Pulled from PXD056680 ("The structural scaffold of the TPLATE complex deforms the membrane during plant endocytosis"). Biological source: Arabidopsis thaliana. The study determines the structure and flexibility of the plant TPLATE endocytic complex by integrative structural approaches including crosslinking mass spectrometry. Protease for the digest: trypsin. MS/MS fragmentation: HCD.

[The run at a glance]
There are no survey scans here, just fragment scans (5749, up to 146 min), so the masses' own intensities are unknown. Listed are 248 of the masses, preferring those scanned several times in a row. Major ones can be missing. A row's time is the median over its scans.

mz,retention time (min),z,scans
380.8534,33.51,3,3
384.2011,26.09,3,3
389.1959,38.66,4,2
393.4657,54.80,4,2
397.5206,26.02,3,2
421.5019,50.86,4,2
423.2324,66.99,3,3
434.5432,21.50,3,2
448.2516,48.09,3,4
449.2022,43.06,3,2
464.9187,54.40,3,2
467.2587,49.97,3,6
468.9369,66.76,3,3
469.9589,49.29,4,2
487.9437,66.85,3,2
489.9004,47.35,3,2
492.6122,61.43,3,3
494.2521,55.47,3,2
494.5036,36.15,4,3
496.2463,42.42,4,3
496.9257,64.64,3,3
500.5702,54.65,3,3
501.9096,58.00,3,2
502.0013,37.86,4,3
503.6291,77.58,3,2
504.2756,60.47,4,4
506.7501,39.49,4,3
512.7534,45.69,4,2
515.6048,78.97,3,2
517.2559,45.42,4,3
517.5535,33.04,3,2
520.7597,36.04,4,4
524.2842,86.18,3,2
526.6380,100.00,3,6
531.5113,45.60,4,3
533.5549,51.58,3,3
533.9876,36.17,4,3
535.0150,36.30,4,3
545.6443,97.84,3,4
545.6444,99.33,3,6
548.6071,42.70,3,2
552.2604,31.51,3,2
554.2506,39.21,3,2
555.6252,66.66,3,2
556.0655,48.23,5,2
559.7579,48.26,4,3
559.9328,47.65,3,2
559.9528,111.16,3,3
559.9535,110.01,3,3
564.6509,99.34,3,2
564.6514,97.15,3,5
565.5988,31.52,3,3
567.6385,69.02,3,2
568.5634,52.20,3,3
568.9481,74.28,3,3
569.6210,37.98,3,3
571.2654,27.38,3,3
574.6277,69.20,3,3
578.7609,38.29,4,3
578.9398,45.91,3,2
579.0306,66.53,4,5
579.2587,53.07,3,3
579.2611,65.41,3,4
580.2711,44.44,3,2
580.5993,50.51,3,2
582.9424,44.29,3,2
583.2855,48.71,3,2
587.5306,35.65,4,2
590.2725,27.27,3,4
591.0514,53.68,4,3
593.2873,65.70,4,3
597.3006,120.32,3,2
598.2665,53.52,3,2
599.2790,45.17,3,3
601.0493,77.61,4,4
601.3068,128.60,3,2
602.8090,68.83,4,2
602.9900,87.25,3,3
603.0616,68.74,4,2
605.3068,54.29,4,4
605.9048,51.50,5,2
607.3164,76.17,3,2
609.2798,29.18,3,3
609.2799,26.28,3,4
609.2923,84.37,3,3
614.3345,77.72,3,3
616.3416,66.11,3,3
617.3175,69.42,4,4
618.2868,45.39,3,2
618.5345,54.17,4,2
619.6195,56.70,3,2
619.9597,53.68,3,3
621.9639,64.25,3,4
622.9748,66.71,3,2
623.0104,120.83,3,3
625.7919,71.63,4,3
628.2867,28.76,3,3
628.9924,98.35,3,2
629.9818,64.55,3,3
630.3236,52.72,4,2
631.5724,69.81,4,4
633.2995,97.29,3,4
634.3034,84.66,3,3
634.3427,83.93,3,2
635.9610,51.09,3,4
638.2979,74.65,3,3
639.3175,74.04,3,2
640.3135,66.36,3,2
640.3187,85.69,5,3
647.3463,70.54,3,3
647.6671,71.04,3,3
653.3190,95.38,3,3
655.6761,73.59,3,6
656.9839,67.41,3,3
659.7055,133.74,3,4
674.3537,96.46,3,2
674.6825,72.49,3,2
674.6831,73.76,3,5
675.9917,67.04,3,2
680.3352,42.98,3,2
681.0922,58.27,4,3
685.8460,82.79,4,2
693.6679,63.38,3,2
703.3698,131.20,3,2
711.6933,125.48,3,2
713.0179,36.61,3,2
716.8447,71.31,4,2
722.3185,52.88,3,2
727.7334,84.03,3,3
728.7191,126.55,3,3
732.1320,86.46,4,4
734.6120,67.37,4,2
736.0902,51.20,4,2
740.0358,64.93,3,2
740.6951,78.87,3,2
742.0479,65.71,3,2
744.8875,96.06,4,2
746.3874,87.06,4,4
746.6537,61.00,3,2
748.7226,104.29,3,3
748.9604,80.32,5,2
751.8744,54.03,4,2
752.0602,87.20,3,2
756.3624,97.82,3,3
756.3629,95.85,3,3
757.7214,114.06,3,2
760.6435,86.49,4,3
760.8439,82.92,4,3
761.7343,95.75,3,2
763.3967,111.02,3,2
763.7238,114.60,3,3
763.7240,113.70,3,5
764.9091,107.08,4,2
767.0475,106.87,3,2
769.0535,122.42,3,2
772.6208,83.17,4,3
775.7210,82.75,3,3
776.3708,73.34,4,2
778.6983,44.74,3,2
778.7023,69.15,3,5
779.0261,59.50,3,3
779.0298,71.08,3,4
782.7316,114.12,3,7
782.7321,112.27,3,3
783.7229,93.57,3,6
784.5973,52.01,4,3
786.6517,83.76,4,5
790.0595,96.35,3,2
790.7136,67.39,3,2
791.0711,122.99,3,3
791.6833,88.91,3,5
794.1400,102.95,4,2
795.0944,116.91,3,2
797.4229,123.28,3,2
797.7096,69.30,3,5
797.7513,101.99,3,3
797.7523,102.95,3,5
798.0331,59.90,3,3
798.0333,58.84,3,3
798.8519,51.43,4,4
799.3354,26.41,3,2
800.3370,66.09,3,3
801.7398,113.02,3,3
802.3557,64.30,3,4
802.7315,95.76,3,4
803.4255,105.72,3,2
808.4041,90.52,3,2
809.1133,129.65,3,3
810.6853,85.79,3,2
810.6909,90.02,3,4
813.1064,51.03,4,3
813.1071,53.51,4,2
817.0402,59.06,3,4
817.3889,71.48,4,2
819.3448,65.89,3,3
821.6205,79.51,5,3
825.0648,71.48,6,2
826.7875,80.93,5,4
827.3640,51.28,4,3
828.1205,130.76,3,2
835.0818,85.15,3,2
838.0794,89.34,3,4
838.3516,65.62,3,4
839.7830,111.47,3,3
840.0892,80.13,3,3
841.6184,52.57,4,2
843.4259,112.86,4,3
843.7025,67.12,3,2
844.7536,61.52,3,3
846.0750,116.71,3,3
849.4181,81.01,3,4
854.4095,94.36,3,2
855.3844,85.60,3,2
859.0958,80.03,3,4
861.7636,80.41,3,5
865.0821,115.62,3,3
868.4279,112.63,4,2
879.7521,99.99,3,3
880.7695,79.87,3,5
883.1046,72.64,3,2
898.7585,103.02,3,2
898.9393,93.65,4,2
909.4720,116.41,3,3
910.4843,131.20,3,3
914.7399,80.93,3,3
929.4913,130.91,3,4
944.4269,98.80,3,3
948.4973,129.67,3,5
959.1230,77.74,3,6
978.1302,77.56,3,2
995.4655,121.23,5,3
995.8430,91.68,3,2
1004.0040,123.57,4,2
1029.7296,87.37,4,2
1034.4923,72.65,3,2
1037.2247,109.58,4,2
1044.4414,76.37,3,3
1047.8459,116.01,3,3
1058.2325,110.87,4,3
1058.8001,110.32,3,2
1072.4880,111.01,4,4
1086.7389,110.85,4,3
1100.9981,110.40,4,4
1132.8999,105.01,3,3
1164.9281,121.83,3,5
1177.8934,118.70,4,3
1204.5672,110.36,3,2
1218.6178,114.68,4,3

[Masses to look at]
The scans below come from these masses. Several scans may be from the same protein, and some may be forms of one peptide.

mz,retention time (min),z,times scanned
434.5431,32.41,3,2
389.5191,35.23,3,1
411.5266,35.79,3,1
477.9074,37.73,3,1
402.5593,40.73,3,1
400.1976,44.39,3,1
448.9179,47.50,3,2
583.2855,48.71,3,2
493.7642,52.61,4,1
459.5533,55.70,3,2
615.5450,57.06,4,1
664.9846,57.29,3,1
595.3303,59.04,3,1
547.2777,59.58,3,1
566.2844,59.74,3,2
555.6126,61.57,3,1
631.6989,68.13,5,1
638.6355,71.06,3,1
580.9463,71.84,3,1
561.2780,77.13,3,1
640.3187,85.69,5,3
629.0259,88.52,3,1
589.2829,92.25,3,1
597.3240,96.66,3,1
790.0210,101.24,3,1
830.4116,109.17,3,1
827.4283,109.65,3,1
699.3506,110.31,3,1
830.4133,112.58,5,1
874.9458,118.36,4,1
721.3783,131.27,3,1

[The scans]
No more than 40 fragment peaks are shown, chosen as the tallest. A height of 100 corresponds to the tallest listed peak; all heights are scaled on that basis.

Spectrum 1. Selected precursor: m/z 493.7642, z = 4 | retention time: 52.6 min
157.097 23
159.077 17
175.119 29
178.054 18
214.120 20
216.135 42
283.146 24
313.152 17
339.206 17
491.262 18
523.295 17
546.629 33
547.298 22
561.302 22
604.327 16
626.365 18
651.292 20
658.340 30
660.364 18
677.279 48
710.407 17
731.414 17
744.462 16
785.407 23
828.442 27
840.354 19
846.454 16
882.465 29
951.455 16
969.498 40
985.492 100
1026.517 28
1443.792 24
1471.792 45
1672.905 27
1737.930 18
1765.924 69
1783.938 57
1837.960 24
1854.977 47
Labelled peaks: 157.097 -> b2; 216.135 -> a3; 313.152 -> internal-PSQ; 339.206 -> internal-PLQ; 491.262 -> b14+++; 523.295 -> b10++; 785.407 -> y7; 828.442 -> b16++; 1443.792 -> a14; 1471.792 -> b14; 1765.924 -> b17-H2O; 1783.938 -> b17; 1837.960 -> b18-NH3; 1854.977 -> b18
Best match: GVSKPLQPHTAAFHPSQAV (0.55)

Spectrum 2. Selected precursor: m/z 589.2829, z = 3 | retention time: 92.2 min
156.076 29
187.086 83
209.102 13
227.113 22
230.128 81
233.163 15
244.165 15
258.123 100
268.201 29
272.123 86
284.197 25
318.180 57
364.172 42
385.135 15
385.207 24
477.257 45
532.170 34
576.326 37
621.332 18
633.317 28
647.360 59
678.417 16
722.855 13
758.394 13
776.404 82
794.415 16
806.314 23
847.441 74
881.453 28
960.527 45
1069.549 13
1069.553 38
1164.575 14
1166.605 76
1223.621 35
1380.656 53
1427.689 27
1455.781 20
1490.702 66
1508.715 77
Labelled peaks: 156.076 -> y1; 209.102 -> y2-H2O; 227.113 -> y2; 230.128 -> a2; 258.123 -> b2; 272.123 -> internal-AEA; 284.197 -> internal-AVL; 364.172 -> y3; 385.207 -> internal-LAEA; 477.257 -> y4; 576.326 -> y5; 633.317 -> y12++; 647.360 -> y6; 758.394 -> y7-H2O; 776.404 -> y7; 806.314 -> b7; 847.441 -> y8; 960.527 -> y9; 1164.575 -> y11; 1380.656 -> y13; 1490.702 -> y14-H2O; 1508.715 -> y14
Best match: AWQDTGM(ox)LAEAVLHAH (0.99)

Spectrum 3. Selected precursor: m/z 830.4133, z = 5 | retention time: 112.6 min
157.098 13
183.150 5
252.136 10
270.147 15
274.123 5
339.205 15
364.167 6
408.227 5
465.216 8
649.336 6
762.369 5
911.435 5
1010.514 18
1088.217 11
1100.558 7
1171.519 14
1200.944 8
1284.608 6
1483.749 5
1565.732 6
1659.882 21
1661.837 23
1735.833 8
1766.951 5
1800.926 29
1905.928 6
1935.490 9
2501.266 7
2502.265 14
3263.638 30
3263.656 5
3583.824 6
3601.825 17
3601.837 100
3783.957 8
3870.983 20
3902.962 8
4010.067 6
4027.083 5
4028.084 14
Labelled peaks: 762.369 -> y13++; 1171.519 -> y19-NH3++; 1483.749 -> b25++
Best match: LQAYIDITKTLVNDSIFSQYM(ox)YKTLMSGSHMWAFK selected as M+1 (0.15); alternatively LQAYIDITKTLVNDSIFSQYMYKTLM(ox)SGSHMWAFK selected as M+1 (0.05); alternatively LQAYIDITKTLVNDSIFSQYMYKTLMSGSHM(ox)WAFK selected as M+1 (0.05)

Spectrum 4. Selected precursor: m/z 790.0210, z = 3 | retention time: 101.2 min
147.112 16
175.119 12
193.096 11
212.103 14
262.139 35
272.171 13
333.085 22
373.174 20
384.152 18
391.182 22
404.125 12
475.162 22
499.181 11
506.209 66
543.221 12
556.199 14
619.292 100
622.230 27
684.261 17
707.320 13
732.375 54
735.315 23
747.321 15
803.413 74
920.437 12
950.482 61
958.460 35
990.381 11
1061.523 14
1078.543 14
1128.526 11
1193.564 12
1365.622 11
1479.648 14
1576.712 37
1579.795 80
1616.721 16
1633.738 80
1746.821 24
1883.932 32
Labelled peaks: 147.112 -> y1; 212.103 -> internal-PN; 262.139 -> y2; 333.085 -> b3; 373.174 -> y3-H2O; 384.152 -> internal-PND(cam); 391.182 -> y3; 404.125 -> b4; 475.162 -> b5; 499.181 -> internal-PND(cam)D; 506.209 -> y4; 619.292 -> y5; 622.230 -> b6; 707.320 -> a7; 732.375 -> y6; 735.315 -> b7; 803.413 -> y7; 950.482 -> y8; 1061.523 -> y9-NH3; 1078.543 -> y9; 1193.564 -> y10; 1365.622 -> y11; 1479.648 -> y12; 1576.712 -> y13; 1616.721 -> y14-NH3; 1633.738 -> y14; 1746.821 -> y15
Best match: GC(cam)DAAFIGPND(cam)DQFAILDEDK (0.80); alternatively GC(cam)DAAFIGPNDD(cam)QFAILDEDK (0.05)

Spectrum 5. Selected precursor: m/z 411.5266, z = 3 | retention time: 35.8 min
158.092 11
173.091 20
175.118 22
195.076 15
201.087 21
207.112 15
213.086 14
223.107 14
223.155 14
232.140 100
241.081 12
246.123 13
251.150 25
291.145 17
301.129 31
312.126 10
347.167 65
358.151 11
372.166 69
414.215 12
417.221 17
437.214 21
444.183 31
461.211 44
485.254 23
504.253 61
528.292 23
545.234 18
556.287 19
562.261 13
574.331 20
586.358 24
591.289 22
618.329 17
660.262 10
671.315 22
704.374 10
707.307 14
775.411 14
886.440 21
Labelled peaks: 158.092 -> y1-NH3; 175.118 -> y1; 207.112 -> a2; 223.155 -> internal-HL-CO; 232.140 -> y2; 251.150 -> internal-HL; 301.129 -> internal-YH; 347.167 -> y3; 372.166 -> b3; 414.215 -> internal-YHL; 437.214 -> internal-HLAD; 444.183 -> y4-NH3; 461.211 -> y4; 485.254 -> b4; 528.292 -> a5; 545.234 -> y5-NH3; 556.287 -> b5; 562.261 -> y5; 660.262 -> y6-NH3; 671.315 -> b6
Best match: AYHLADTNDGR (0.99)

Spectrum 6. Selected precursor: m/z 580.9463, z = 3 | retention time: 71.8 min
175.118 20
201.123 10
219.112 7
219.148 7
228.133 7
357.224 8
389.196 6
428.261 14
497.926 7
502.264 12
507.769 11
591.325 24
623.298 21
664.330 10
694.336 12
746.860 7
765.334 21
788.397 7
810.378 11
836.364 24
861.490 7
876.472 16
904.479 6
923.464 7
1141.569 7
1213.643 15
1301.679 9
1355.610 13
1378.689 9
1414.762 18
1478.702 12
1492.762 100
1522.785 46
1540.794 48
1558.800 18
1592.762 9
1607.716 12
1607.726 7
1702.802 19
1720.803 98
Labelled peaks: 694.336 -> b5; 765.334 -> y7; 836.364 -> y8; 876.472 -> a7; 904.479 -> b7; 1478.702 -> y13; 1592.762 -> y14
Best match: FNFREPLASEEDGTK selected as M+1 (0.80)

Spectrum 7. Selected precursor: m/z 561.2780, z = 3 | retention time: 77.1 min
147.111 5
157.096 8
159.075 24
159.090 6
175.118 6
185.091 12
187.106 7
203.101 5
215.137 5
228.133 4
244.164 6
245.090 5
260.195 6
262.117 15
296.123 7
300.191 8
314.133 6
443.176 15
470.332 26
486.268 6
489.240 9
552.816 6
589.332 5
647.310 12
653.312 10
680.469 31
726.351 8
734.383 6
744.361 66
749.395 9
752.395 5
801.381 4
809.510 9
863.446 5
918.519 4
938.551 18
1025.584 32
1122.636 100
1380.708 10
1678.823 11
Labelled peaks: no assignments
Best match: no reliable match

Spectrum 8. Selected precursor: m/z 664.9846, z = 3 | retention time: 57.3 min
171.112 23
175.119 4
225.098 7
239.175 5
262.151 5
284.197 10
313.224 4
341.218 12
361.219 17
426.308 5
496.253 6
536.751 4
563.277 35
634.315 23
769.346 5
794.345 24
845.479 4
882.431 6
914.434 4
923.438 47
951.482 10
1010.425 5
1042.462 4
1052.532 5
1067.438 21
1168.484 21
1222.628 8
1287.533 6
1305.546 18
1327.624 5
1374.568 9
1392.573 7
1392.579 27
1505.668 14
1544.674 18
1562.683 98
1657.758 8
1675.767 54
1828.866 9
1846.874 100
Labelled peaks: 171.112 -> b2; 284.197 -> b3; 313.224 -> a4; 341.218 -> b4; 914.434 -> b18++; 1052.532 -> b11
Best match: GLIGISHTGSEC(cam)ASDVSRF (0.60)

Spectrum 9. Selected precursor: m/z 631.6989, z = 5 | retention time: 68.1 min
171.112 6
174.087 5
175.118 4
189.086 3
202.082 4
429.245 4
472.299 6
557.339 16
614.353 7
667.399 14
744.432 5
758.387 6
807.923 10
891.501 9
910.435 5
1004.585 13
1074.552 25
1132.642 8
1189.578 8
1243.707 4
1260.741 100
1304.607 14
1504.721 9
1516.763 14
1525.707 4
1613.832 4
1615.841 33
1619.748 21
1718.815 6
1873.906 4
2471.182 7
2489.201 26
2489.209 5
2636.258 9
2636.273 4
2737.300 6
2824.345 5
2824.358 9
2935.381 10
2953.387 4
Labelled peaks: 174.087 -> a2; 175.118 -> y1; 202.082 -> b2; 910.435 -> y16++; 1074.552 -> y9; 1189.578 -> y10; 1304.607 -> y11; 1504.721 -> y13; 1619.748 -> y14; 1718.815 -> y15; 2471.182 -> y21-H2O; 2489.201 -> y21; 2636.273 -> y22; 2737.300 -> y23; 2824.345 -> y24; 2935.381 -> y25-H2O; 2953.387 -> y25
Best match: NSESTFPLHQH(cam)TVDSLDDERPSIETSR (0.35); alternatively NSESTFPLH(cam)QHTVDSLDDERPSIETSR (0.35)

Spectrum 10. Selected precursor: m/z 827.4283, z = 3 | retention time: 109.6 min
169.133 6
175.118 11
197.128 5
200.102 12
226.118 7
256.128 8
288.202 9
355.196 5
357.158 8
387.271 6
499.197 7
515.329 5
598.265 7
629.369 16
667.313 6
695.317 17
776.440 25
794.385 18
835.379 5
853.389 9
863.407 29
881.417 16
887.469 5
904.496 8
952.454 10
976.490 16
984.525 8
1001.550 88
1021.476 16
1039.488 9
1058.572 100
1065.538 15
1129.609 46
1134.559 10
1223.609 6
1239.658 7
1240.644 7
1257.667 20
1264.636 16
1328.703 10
Labelled peaks: 169.133 -> internal-PV-CO; 175.118 -> y1; 197.128 -> internal-PV; 200.102 -> internal-AQ; 226.118 -> internal-PQ; 256.128 -> b3; 288.202 -> y2; 355.196 -> b4; 357.158 -> internal-PVC(cam); 387.271 -> y3; 515.329 -> y4; 629.369 -> y5; 776.440 -> y6; 835.379 -> b9-H2O; 853.389 -> b9; 887.469 -> y7-NH3; 904.496 -> y7; 952.454 -> b10; 984.525 -> y8-NH3; 1001.550 -> y8; 1021.476 -> b11-H2O; 1039.488 -> b11; 1058.572 -> y9; 1129.609 -> y10; 1134.559 -> b12-H2O; 1223.609 -> b13; 1240.644 -> y11-NH3; 1257.667 -> y11; 1328.703 -> y12
Best match: SAPVC(cam)GD(-h2o)LAVSLAQAGPQFNQVLR (0.85)

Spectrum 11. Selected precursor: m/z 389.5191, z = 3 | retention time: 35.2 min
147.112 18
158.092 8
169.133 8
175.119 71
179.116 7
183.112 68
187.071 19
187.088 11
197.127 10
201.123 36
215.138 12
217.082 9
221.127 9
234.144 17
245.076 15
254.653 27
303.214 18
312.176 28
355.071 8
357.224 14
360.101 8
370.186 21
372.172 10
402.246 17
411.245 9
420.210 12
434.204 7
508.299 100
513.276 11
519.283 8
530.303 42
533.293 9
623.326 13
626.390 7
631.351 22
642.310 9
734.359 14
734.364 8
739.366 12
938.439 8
Labelled peaks: 158.092 -> y1-NH3; 169.133 -> internal-PV-CO; 175.119 -> y1; 187.071 -> internal-AD; 197.127 -> internal-PV; 201.123 -> a2; 217.082 -> internal-DE-CO; 245.076 -> internal-DE; 254.653 -> y4++; 312.176 -> y2; 360.101 -> internal-DED; 411.245 -> y3; 434.204 -> y7++; 508.299 -> y4; 623.326 -> y5; 734.359 -> y6-H2O; 938.439 -> y8
Best match: EVADEDPVHR (0.99)

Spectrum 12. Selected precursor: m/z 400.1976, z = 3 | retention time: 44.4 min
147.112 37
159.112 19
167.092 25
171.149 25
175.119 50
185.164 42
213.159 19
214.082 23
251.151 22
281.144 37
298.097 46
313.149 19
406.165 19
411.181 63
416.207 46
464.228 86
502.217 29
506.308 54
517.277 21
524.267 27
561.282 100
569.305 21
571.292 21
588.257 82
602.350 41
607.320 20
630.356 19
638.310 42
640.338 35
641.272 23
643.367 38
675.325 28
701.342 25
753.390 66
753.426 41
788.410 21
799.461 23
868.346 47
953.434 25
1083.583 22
Labelled peaks: 175.119 -> y1; 281.144 -> y5++; 411.181 -> b3; 464.228 -> y4; 524.267 -> b4; 561.282 -> y5; 638.310 -> b5; 675.325 -> y6; 788.410 -> y7
Best match: IC(cam)HLNPSAMR (0.99)

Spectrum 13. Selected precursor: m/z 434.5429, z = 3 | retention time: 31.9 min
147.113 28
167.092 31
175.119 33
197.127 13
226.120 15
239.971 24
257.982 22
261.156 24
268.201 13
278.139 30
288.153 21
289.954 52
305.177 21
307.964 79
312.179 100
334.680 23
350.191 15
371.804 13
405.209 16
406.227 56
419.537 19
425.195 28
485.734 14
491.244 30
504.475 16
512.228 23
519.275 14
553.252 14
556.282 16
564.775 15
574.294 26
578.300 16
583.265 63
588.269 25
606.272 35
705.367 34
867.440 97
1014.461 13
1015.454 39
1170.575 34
Labelled peaks: 147.113 -> y1; 261.156 -> y2; 425.195 -> b3; 491.244 -> y4; 512.228 -> b4; 583.265 -> b5; 606.272 -> y5; 1170.575 -> y10
Best match: MVH(cam)SALDTENK (0.45); alternatively (cam)-MVHSALDTENK (0.30)

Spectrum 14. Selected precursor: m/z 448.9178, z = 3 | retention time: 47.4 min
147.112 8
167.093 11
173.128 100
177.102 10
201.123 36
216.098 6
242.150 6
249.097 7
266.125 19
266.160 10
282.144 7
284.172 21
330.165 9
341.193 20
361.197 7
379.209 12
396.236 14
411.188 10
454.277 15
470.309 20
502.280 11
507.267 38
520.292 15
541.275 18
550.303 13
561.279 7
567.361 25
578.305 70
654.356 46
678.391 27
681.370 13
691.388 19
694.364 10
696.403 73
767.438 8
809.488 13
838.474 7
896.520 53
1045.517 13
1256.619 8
Labelled peaks: 147.112 -> y1; 249.097 -> b2-NH3; 266.125 -> b2; 266.160 -> y2-H2O; 284.172 -> y2; 361.197 -> b3-H2O; 379.209 -> b3; 507.267 -> b4; 541.275 -> y4; 561.279 -> b5-NH3; 578.305 -> b5; 654.356 -> y5; 691.388 -> b6; 767.438 -> y6; 838.474 -> y7
Best match: HQLQALLQEHK (0.99)

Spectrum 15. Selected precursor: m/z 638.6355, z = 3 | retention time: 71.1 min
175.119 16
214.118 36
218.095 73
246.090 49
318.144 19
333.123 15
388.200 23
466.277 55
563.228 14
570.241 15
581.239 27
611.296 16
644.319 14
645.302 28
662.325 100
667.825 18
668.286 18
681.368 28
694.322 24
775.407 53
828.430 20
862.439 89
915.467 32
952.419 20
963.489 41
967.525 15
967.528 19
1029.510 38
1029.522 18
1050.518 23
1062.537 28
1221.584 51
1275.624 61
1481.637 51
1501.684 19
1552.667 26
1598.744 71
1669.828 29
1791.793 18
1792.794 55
Labelled peaks: 175.119 -> y1; 1029.510 -> y9; 1501.684 -> y13; 1598.744 -> y14
Best match: DSLPEDVEPATAHTFER (0.90)

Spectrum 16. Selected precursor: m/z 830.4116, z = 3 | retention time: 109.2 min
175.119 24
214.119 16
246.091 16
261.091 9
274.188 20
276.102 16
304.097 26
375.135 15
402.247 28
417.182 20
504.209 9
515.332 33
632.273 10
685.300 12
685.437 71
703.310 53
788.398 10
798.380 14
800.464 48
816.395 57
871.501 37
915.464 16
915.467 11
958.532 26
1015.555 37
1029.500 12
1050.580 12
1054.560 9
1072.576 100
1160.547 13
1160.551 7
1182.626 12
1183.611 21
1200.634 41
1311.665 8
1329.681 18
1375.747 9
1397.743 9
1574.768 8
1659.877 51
Labelled peaks: 175.119 -> y1; 214.119 -> internal-VN; 246.091 -> internal-NM; 261.091 -> internal-ME; 274.188 -> y2; 276.102 -> a2; 304.097 -> b2; 375.135 -> internal-NME; 402.247 -> y3; 417.182 -> b3; 504.209 -> b4; 515.332 -> y4; 632.273 -> b5; 685.300 -> b6-H2O; 685.437 -> y6; 703.310 -> b6; 788.398 -> a7; 798.380 -> b7-H2O; 800.464 -> y7; 816.395 -> b7; 871.501 -> y8; 915.464 -> b8; 958.532 -> y9; 1015.555 -> y10; 1029.500 -> b9; 1054.560 -> y11-H2O; 1072.576 -> y11; 1160.547 -> b10; 1182.626 -> y12-H2O; 1183.611 -> y12-NH3; 1200.634 -> y12; 1311.665 -> y13-H2O; 1329.681 -> y13; 1574.768 -> y15
Best match: (carb)-MELSQAIVNMEQGGSADGLLQVR (0.45)

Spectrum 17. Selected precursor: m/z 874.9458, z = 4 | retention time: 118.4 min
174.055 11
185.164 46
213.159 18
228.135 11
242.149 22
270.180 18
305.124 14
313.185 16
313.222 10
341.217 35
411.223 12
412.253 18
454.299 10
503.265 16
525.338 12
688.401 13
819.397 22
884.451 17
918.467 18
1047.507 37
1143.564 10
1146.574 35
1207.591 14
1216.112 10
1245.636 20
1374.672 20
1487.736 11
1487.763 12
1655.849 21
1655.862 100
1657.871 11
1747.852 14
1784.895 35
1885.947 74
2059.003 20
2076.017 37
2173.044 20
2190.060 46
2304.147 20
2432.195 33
Labelled peaks: 185.164 -> a2; 213.159 -> b2; 228.135 -> internal-LN; 242.149 -> internal-IGA; 270.180 -> b3; 305.124 -> internal-NW(kyn); 313.185 -> internal-GALA; 313.222 -> a4; 341.217 -> b4; 411.223 -> internal-EPAL; 454.299 -> b5; 503.265 -> y4; 525.338 -> b6; 688.401 -> b7; 819.397 -> y6; 918.467 -> y7; 1047.507 -> y8; 1143.564 -> y19-NH3++; 1146.574 -> y9; 1207.591 -> y21-NH3++; 1216.112 -> y21++; 1245.636 -> y10; 1374.672 -> y11; 1487.763 -> y12; 1655.862 -> y14; 1784.895 -> y15; 1885.947 -> y16; 2059.003 -> y17-NH3; 2076.017 -> y17; 2173.044 -> y18-NH3; 2190.060 -> y18
Best match: VIGALAYGTGYGALNW(kyn)TEPALEVVEVC(cam)RPC(cam)VK (0.85)

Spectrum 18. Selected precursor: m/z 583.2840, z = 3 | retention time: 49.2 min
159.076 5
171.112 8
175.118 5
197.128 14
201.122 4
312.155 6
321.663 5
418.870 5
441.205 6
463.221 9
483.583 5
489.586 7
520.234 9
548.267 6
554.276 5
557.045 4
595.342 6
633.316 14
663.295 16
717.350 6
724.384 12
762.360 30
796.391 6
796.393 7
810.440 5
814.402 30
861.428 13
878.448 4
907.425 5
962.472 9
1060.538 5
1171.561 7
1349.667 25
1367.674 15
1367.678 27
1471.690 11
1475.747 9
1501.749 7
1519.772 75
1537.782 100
Labelled peaks: 159.076 -> b2; 441.205 -> b6-H2O; 548.267 -> y5; 663.295 -> y6; 762.360 -> y7; 861.428 -> y8; 962.472 -> y9
Best match: ASSAAAAANATVVDSNAEK (0.90)

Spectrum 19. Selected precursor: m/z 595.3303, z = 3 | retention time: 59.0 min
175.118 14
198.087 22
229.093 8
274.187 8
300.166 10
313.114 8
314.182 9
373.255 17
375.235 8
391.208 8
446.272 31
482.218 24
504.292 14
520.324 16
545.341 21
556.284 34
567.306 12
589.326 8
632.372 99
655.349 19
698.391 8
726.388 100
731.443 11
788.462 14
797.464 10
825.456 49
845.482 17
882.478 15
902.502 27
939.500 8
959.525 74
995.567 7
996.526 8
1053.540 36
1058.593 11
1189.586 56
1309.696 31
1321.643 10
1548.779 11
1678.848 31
Labelled peaks: 175.118 -> y1; 229.093 -> internal-GGGG; 375.235 -> y3; 446.272 -> y4; 545.341 -> y5; 556.284 -> b4; 589.326 -> parent-H2O+++; 632.372 -> y6; 655.349 -> b5; 698.391 -> a6; 726.388 -> b6; 731.443 -> y7; 788.462 -> y8; 797.464 -> a7; 825.456 -> b7; 845.482 -> y9; 882.478 -> b8; 902.502 -> y10; 939.500 -> b9; 959.525 -> y11; 996.526 -> b10; 1053.540 -> b11; 1058.593 -> y12
Best match: (cam)-RVNEVAVGGGGVSVAVTR (0.50); alternatively RVNE(cam)VAVGGGGVSVAVTR (0.20)

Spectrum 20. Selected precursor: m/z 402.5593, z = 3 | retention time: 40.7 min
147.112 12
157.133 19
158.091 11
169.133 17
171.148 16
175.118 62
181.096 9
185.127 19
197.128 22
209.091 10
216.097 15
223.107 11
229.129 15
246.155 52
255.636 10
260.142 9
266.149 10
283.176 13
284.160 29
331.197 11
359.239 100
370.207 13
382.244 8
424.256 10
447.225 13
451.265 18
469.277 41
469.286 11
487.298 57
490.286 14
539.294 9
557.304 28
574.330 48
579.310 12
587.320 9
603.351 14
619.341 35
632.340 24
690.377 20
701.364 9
Labelled peaks: 157.133 -> internal-LA-CO; 158.091 -> y1-NH3; 169.133 -> internal-PV-CO; 175.118 -> y1; 185.127 -> internal-LA; 197.128 -> internal-PV; 216.097 -> internal-SQ; 229.129 -> y2-NH3; 246.155 -> y2; 266.149 -> b2-NH3; 283.176 -> b2; 284.160 -> internal-PVS; 359.239 -> y3; 382.244 -> b3; 447.225 -> internal-PVSY; 451.265 -> b4-H2O; 469.277 -> b4; 469.286 -> y4-H2O; 487.298 -> y4; 557.304 -> y5-NH3; 574.330 -> y5; 632.340 -> b5; 701.364 -> b6-H2O
Best match: (cam)-KPVSYSQLAR (0.60); alternatively K(cam)PVSYSQLAR (0.10)

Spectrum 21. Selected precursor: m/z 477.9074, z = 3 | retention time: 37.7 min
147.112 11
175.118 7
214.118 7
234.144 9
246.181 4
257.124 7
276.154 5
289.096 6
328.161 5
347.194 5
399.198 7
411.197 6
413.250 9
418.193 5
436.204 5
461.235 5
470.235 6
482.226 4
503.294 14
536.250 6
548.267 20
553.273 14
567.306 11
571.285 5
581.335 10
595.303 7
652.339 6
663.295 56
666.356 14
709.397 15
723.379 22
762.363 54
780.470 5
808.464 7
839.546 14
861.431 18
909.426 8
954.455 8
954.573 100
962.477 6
Relative to scan 18, the neutral mass is about 316.13 Da lighter. The peaks in common include scan 18's y5, y6, y7, y8 and y9.
Labelled peaks: 147.112 -> y1; 214.118 -> b3; 257.124 -> internal-AAN; 276.154 -> y2; 328.161 -> internal-AAAN; 347.194 -> y3; 399.198 -> b5; 461.235 -> y4; 470.235 -> b6; 548.267 -> y5; 553.273 -> b7-H2O; 571.285 -> b7; 652.339 -> b8-H2O; 663.295 -> y6; 762.363 -> y7; 861.431 -> y8; 954.455 -> b11-NH3; 962.477 -> y9
Best match: AAAANATVVDSNAEK (0.99)

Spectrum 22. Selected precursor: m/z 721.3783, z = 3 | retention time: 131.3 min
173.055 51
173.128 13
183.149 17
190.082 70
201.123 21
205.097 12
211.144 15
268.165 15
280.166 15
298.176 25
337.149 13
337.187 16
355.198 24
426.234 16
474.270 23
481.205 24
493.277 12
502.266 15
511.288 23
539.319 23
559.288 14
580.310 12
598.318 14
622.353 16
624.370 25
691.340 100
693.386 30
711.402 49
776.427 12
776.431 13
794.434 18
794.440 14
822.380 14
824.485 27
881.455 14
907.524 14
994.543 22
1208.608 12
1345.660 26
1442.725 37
Labelled peaks: 173.055 -> y2-NH3; 173.128 -> a2; 183.149 -> internal-PL-CO; 190.082 -> y2; 201.123 -> b2; 205.097 -> internal-GF; 211.144 -> internal-PL; 268.165 -> internal-PVA; 280.166 -> b3-H2O; 298.176 -> b3; 337.149 -> y3; 355.198 -> internal-SPVA; 481.205 -> y5; 502.266 -> internal-PLSGF; 511.288 -> internal-PVAATA; 539.319 -> b6; 559.288 -> internal-PLSGFG; 622.353 -> b7-H2O; 691.340 -> y7; 693.386 -> b8-H2O; 711.402 -> b8; 822.380 -> y8; 824.485 -> b9
Best match: ISPVAATAISTIQSMPLSGFGN (0.90)

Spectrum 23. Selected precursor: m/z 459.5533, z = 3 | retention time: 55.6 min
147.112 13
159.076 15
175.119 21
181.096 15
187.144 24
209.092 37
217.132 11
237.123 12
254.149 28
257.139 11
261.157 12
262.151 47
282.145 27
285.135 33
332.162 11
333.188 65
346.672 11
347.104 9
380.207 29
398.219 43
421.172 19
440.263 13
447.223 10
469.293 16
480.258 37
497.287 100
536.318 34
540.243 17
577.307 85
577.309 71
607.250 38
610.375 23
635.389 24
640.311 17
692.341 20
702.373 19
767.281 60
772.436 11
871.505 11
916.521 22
Labelled peaks: 147.112 -> y1; 257.139 -> a2; 261.157 -> y2; 285.135 -> b2; 380.207 -> b3-H2O; 398.219 -> b3; 447.223 -> y3; 469.293 -> a4; 497.287 -> b4; 607.250 -> y4; 610.375 -> b5; 767.281 -> y5
Best match: HFLVIC(cam)C(cam)E(cam)NK (0.90)

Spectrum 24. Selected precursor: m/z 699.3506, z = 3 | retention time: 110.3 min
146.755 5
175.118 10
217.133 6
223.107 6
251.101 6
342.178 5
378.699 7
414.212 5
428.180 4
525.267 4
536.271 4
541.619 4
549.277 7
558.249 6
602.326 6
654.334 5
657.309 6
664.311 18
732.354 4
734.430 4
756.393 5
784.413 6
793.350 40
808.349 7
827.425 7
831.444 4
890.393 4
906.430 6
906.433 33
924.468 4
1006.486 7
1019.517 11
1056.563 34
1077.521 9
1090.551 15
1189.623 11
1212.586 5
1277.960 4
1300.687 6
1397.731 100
Labelled peaks: 175.118 -> y1; 223.107 -> a2; 251.101 -> b2; 549.277 -> y4; 558.249 -> internal-PTSSNA; 664.311 -> y5; 793.350 -> y6; 808.349 -> b8; 890.393 -> b9-NH3; 906.433 -> y7; 1006.486 -> b10; 1019.517 -> y8; 1077.521 -> b11; 1090.551 -> y9; 1189.623 -> y10
Best match: YSPTSSNAVVAILEDC(cam)TIR (0.99)

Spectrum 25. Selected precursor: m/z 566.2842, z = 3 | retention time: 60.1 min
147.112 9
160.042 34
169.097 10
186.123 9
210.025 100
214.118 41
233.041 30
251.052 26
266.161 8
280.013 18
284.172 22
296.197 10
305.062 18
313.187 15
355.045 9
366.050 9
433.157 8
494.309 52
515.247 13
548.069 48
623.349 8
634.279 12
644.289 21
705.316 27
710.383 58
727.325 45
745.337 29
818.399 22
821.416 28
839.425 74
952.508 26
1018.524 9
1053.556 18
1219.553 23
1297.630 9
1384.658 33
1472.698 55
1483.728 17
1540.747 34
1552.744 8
Labelled peaks: 147.112 -> y1; 186.123 -> a2; 214.118 -> b2; 266.161 -> y2-H2O; 284.172 -> y2; 313.187 -> b3; 433.157 -> internal-SDET; 494.309 -> y4; 515.247 -> b5; 623.349 -> y5; 644.289 -> b6; 710.383 -> y6; 727.325 -> b7-H2O; 745.337 -> b7; 821.416 -> y7-H2O; 839.425 -> y7; 952.508 -> y8; 1053.556 -> y9; 1297.630 -> y11; 1384.658 -> y12; 1483.728 -> y13; 1540.747 -> y14
Best match: (cam)-VGVSDETLESEPLHK (0.90)

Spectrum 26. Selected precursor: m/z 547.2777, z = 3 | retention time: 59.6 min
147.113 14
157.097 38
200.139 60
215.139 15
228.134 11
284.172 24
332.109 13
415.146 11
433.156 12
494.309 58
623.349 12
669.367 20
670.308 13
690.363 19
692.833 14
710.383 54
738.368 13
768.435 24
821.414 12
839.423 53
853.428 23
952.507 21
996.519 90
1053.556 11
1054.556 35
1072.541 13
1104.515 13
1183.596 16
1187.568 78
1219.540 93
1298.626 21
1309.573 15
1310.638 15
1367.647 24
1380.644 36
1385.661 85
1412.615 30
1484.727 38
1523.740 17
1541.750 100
Relative to scan 25, the neutral mass is about 57.02 Da lighter. The peaks in common include scan 25's y1, y2, y4, y5, y6, y7, y8 and y9. Moved by the same mass: that scan's b2 to 157.097.
Labelled peaks: 147.113 -> y1; 157.097 -> b2; 284.172 -> y2; 332.109 -> internal-SDE; 433.156 -> internal-SDET; 494.309 -> y4; 623.349 -> y5; 670.308 -> b7-H2O; 692.833 -> y12++; 710.383 -> y6; 821.414 -> y7-H2O; 839.423 -> y7; 952.507 -> y8; 1053.556 -> y9
Best match: VGVSDETLESEPLHK (0.99)

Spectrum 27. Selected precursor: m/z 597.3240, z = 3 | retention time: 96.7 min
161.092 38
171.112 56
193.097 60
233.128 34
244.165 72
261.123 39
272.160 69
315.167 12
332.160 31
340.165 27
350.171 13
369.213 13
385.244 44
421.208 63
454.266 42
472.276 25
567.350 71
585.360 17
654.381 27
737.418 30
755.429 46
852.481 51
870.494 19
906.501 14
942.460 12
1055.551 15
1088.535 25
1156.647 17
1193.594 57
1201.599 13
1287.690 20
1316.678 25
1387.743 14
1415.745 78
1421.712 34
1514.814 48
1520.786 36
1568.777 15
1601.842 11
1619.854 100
Labelled peaks: 171.112 -> b2; 315.167 -> y3-H2O; 1055.551 -> y9; 1287.690 -> y11-H2O; 1520.786 -> y13; 1601.842 -> y14-H2O; 1619.854 -> y14
Best match: AVVTNLHLLDLHMQVS (0.70)

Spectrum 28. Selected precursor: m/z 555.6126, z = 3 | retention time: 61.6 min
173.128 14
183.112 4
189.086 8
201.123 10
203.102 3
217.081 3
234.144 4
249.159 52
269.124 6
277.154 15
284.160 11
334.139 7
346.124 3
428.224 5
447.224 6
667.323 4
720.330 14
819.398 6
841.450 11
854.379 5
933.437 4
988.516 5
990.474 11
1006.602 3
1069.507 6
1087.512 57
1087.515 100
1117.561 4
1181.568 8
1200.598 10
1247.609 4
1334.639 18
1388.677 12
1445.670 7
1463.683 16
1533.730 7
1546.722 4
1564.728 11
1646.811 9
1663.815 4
Labelled peaks: 173.128 -> internal-SI-CO; 183.112 -> internal-SI-H2O; 189.086 -> internal-TS; 201.123 -> internal-SI; 234.144 -> y2; 249.159 -> a2; 269.124 -> internal-PGN; 277.154 -> b2; 428.224 -> y3; 447.224 -> b4-H2O; 720.330 -> y5; 819.398 -> y6; 933.437 -> y7; 1069.507 -> y9-H2O; 1087.515 -> y9; 1200.598 -> y10; 1388.677 -> y12; 1533.730 -> y13-H2O
Best match: LYTSIPGNVEYH(cam)SK (0.75)

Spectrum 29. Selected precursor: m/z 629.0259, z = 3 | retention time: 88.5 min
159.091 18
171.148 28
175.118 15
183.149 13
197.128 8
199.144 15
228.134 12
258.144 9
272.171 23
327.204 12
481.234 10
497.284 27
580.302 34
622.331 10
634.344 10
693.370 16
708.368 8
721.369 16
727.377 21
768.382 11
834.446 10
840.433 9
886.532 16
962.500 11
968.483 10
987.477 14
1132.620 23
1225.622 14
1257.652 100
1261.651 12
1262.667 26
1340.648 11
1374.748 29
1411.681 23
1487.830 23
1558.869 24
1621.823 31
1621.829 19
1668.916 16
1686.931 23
Labelled peaks: 171.148 -> a2; 175.118 -> y1; 199.144 -> b2; 228.134 -> internal-VQ; 272.171 -> y2; 327.204 -> b3; 497.284 -> y4; 622.331 -> y11-H2O++; 634.344 -> y5; 721.369 -> y6; 834.446 -> y7; 962.500 -> y8; 1132.620 -> y10; 1261.651 -> y11; 1374.748 -> y12; 1487.830 -> y13; 1558.869 -> y14; 1668.916 -> y15-H2O; 1686.931 -> y15
Best match: VVQALLEGLQLSHPQPR (0.99)

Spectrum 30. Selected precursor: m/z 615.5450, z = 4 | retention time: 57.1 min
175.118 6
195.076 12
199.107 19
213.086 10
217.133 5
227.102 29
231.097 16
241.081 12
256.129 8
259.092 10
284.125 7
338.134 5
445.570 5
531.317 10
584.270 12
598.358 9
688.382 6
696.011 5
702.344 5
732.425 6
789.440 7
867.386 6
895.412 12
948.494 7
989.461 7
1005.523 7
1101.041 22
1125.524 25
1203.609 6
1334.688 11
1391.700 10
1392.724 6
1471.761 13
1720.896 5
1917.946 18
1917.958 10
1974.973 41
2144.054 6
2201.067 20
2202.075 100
Labelled peaks: no assignments
Best match: unassigned

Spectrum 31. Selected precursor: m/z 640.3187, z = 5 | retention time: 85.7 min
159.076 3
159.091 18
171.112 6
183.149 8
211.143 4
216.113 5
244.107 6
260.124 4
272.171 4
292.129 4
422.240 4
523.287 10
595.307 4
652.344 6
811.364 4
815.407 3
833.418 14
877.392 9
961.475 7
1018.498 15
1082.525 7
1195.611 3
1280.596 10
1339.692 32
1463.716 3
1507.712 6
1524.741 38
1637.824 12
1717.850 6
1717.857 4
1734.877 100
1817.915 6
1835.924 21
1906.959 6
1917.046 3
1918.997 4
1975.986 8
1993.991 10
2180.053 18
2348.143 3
Labelled peaks: no assignments
Best match: none found

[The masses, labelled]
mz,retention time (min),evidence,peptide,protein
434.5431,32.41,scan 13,MVH(cam)SALDTENK (only a guess),"hypothetical protein (A0A178UDG0), if the peptide is right"
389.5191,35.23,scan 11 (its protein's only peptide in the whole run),EVADEDPVHR,UBA2A (rests on one peptide)
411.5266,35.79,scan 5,AYHLADTNDGR,TPLATE
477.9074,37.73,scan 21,AAAANATVVDSNAEK,TPLATE
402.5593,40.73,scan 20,(cam)-KPVSYSQLAR (uncertain),"TASH3, if the peptide is right"
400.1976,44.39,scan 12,IC(cam)HLNPSAMR,Transducin/WD40 repeat-like superfamily protein (A0A654FHP1)
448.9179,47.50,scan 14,HQLQALLQEHK,Transducin/WD40 repeat-like superfamily protein (A0A654FHP1)
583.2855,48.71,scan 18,ASSAAAAANATVVDSNAEK,TPLATE
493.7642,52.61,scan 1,GVSKPLQPHTAAFHPSQAV (uncertain),"Transducin/WD40 repeat-like superfamily protein (A0A654FHP1), if the peptide is right"
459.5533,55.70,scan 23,HFLVIC(cam)C(cam)E(cam)NK,TWD40-2
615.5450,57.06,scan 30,unlabelled,-
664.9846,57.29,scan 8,GLIGISHTGSEC(cam)ASDVSRF (uncertain),"RAF20, if the peptide is right"
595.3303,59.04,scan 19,(cam)-RVNEVAVGGGGVSVAVTR (uncertain),"TWD40-2, if the peptide is right"
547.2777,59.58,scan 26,VGVSDETLESEPLHK,RAF20
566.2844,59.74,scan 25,(cam)-VGVSDETLESEPLHK,RAF20
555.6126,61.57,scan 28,LYTSIPGNVEYH(cam)SK (uncertain),"Transducin/WD40 repeat-like superfamily protein (A0A654FHP1), if the peptide is right"
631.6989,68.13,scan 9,NSESTFPLHQH(cam)TVDSLDDERPSIETSR (only a guess),"Uncharacterized protein (A0A178V8C7), if the peptide is right"
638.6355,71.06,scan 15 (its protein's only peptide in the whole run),DSLPEDVEPATAHTFER,BPM5 (rests on one peptide)
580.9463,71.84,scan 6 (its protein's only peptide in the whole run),FNFREPLASEEDGTK selected as M+1 (uncertain),"Proline-rich spliceosome-associated (PSP) family protein (A0A1P8B4Y6), if the peptide is right (rests on one peptide)"
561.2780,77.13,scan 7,unlabelled,-
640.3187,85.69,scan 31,unlabelled,-
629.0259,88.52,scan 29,VVQALLEGLQLSHPQPR,Uncharacterized protein (A0A5S9WZ03)
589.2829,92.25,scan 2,AWQDTGM(ox)LAEAVLHAH,TWD40-2
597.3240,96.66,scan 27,AVVTNLHLLDLHMQVS (uncertain),"TPLATE, if the peptide is right"
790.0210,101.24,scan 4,GC(cam)DAAFIGPND(cam)DQFAILDEDK (site uncertain),Transducin/WD40 repeat-like superfamily protein (A0A654FHP1)
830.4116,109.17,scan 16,(carb)-MELSQAIVNMEQGGSADGLLQVR (only a guess),"ATEH1, if the peptide is right"
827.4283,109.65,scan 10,SAPVC(cam)GD(-h2o)LAVSLAQAGPQFNQVLR,Transducin/WD40 repeat-like superfamily protein (A0A654FHP1)
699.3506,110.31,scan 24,YSPTSSNAVVAILEDC(cam)TIR,Transducin/WD40 repeat-like superfamily protein (A0A654FHP1)
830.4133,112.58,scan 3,LQAYIDITKTLVNDSIFSQYM(ox)YKTLMSGSHMWAFK selected as M+1 (only a guess),"Uncharacterized protein (A0A5S9WZ03), if the peptide is right"
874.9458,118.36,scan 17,VIGALAYGTGYGALNW(kyn)TEPALEVVEVC(cam)RPC(cam)VK,TPLATE
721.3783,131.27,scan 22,ISPVAATAISTIQSMPLSGFGN,TWD40-2

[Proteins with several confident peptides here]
- Scans 2, 22 and 23: 3 peptides of Transducin/WD40 repeat-like superfamily protein (TWD40-2, F4KIH8). These scans cover residues 134-143, 620-641 and 1101-1116 of its 1377 residues. Scan 19 may belong here too.
- Scans 4, 10, 12, 14 and 24: 5 peptides of Transducin/WD40 repeat-like superfamily protein (AN1_LOCUS15418, A0A654FHP1). These scans cover residues 69-87, 389-399, 555-575, 826-849 and 923-932 of its 1584 residues. Scans 1 and 28 may belong here too.
- Scans 5, 17, 18 and 21: 4 peptides of Protein TPLATE (TPLATE, F4J8D3). These scans cover residues 276-294, 485-516 and 783-793 of its 1176 residues. Scan 27 may belong here too.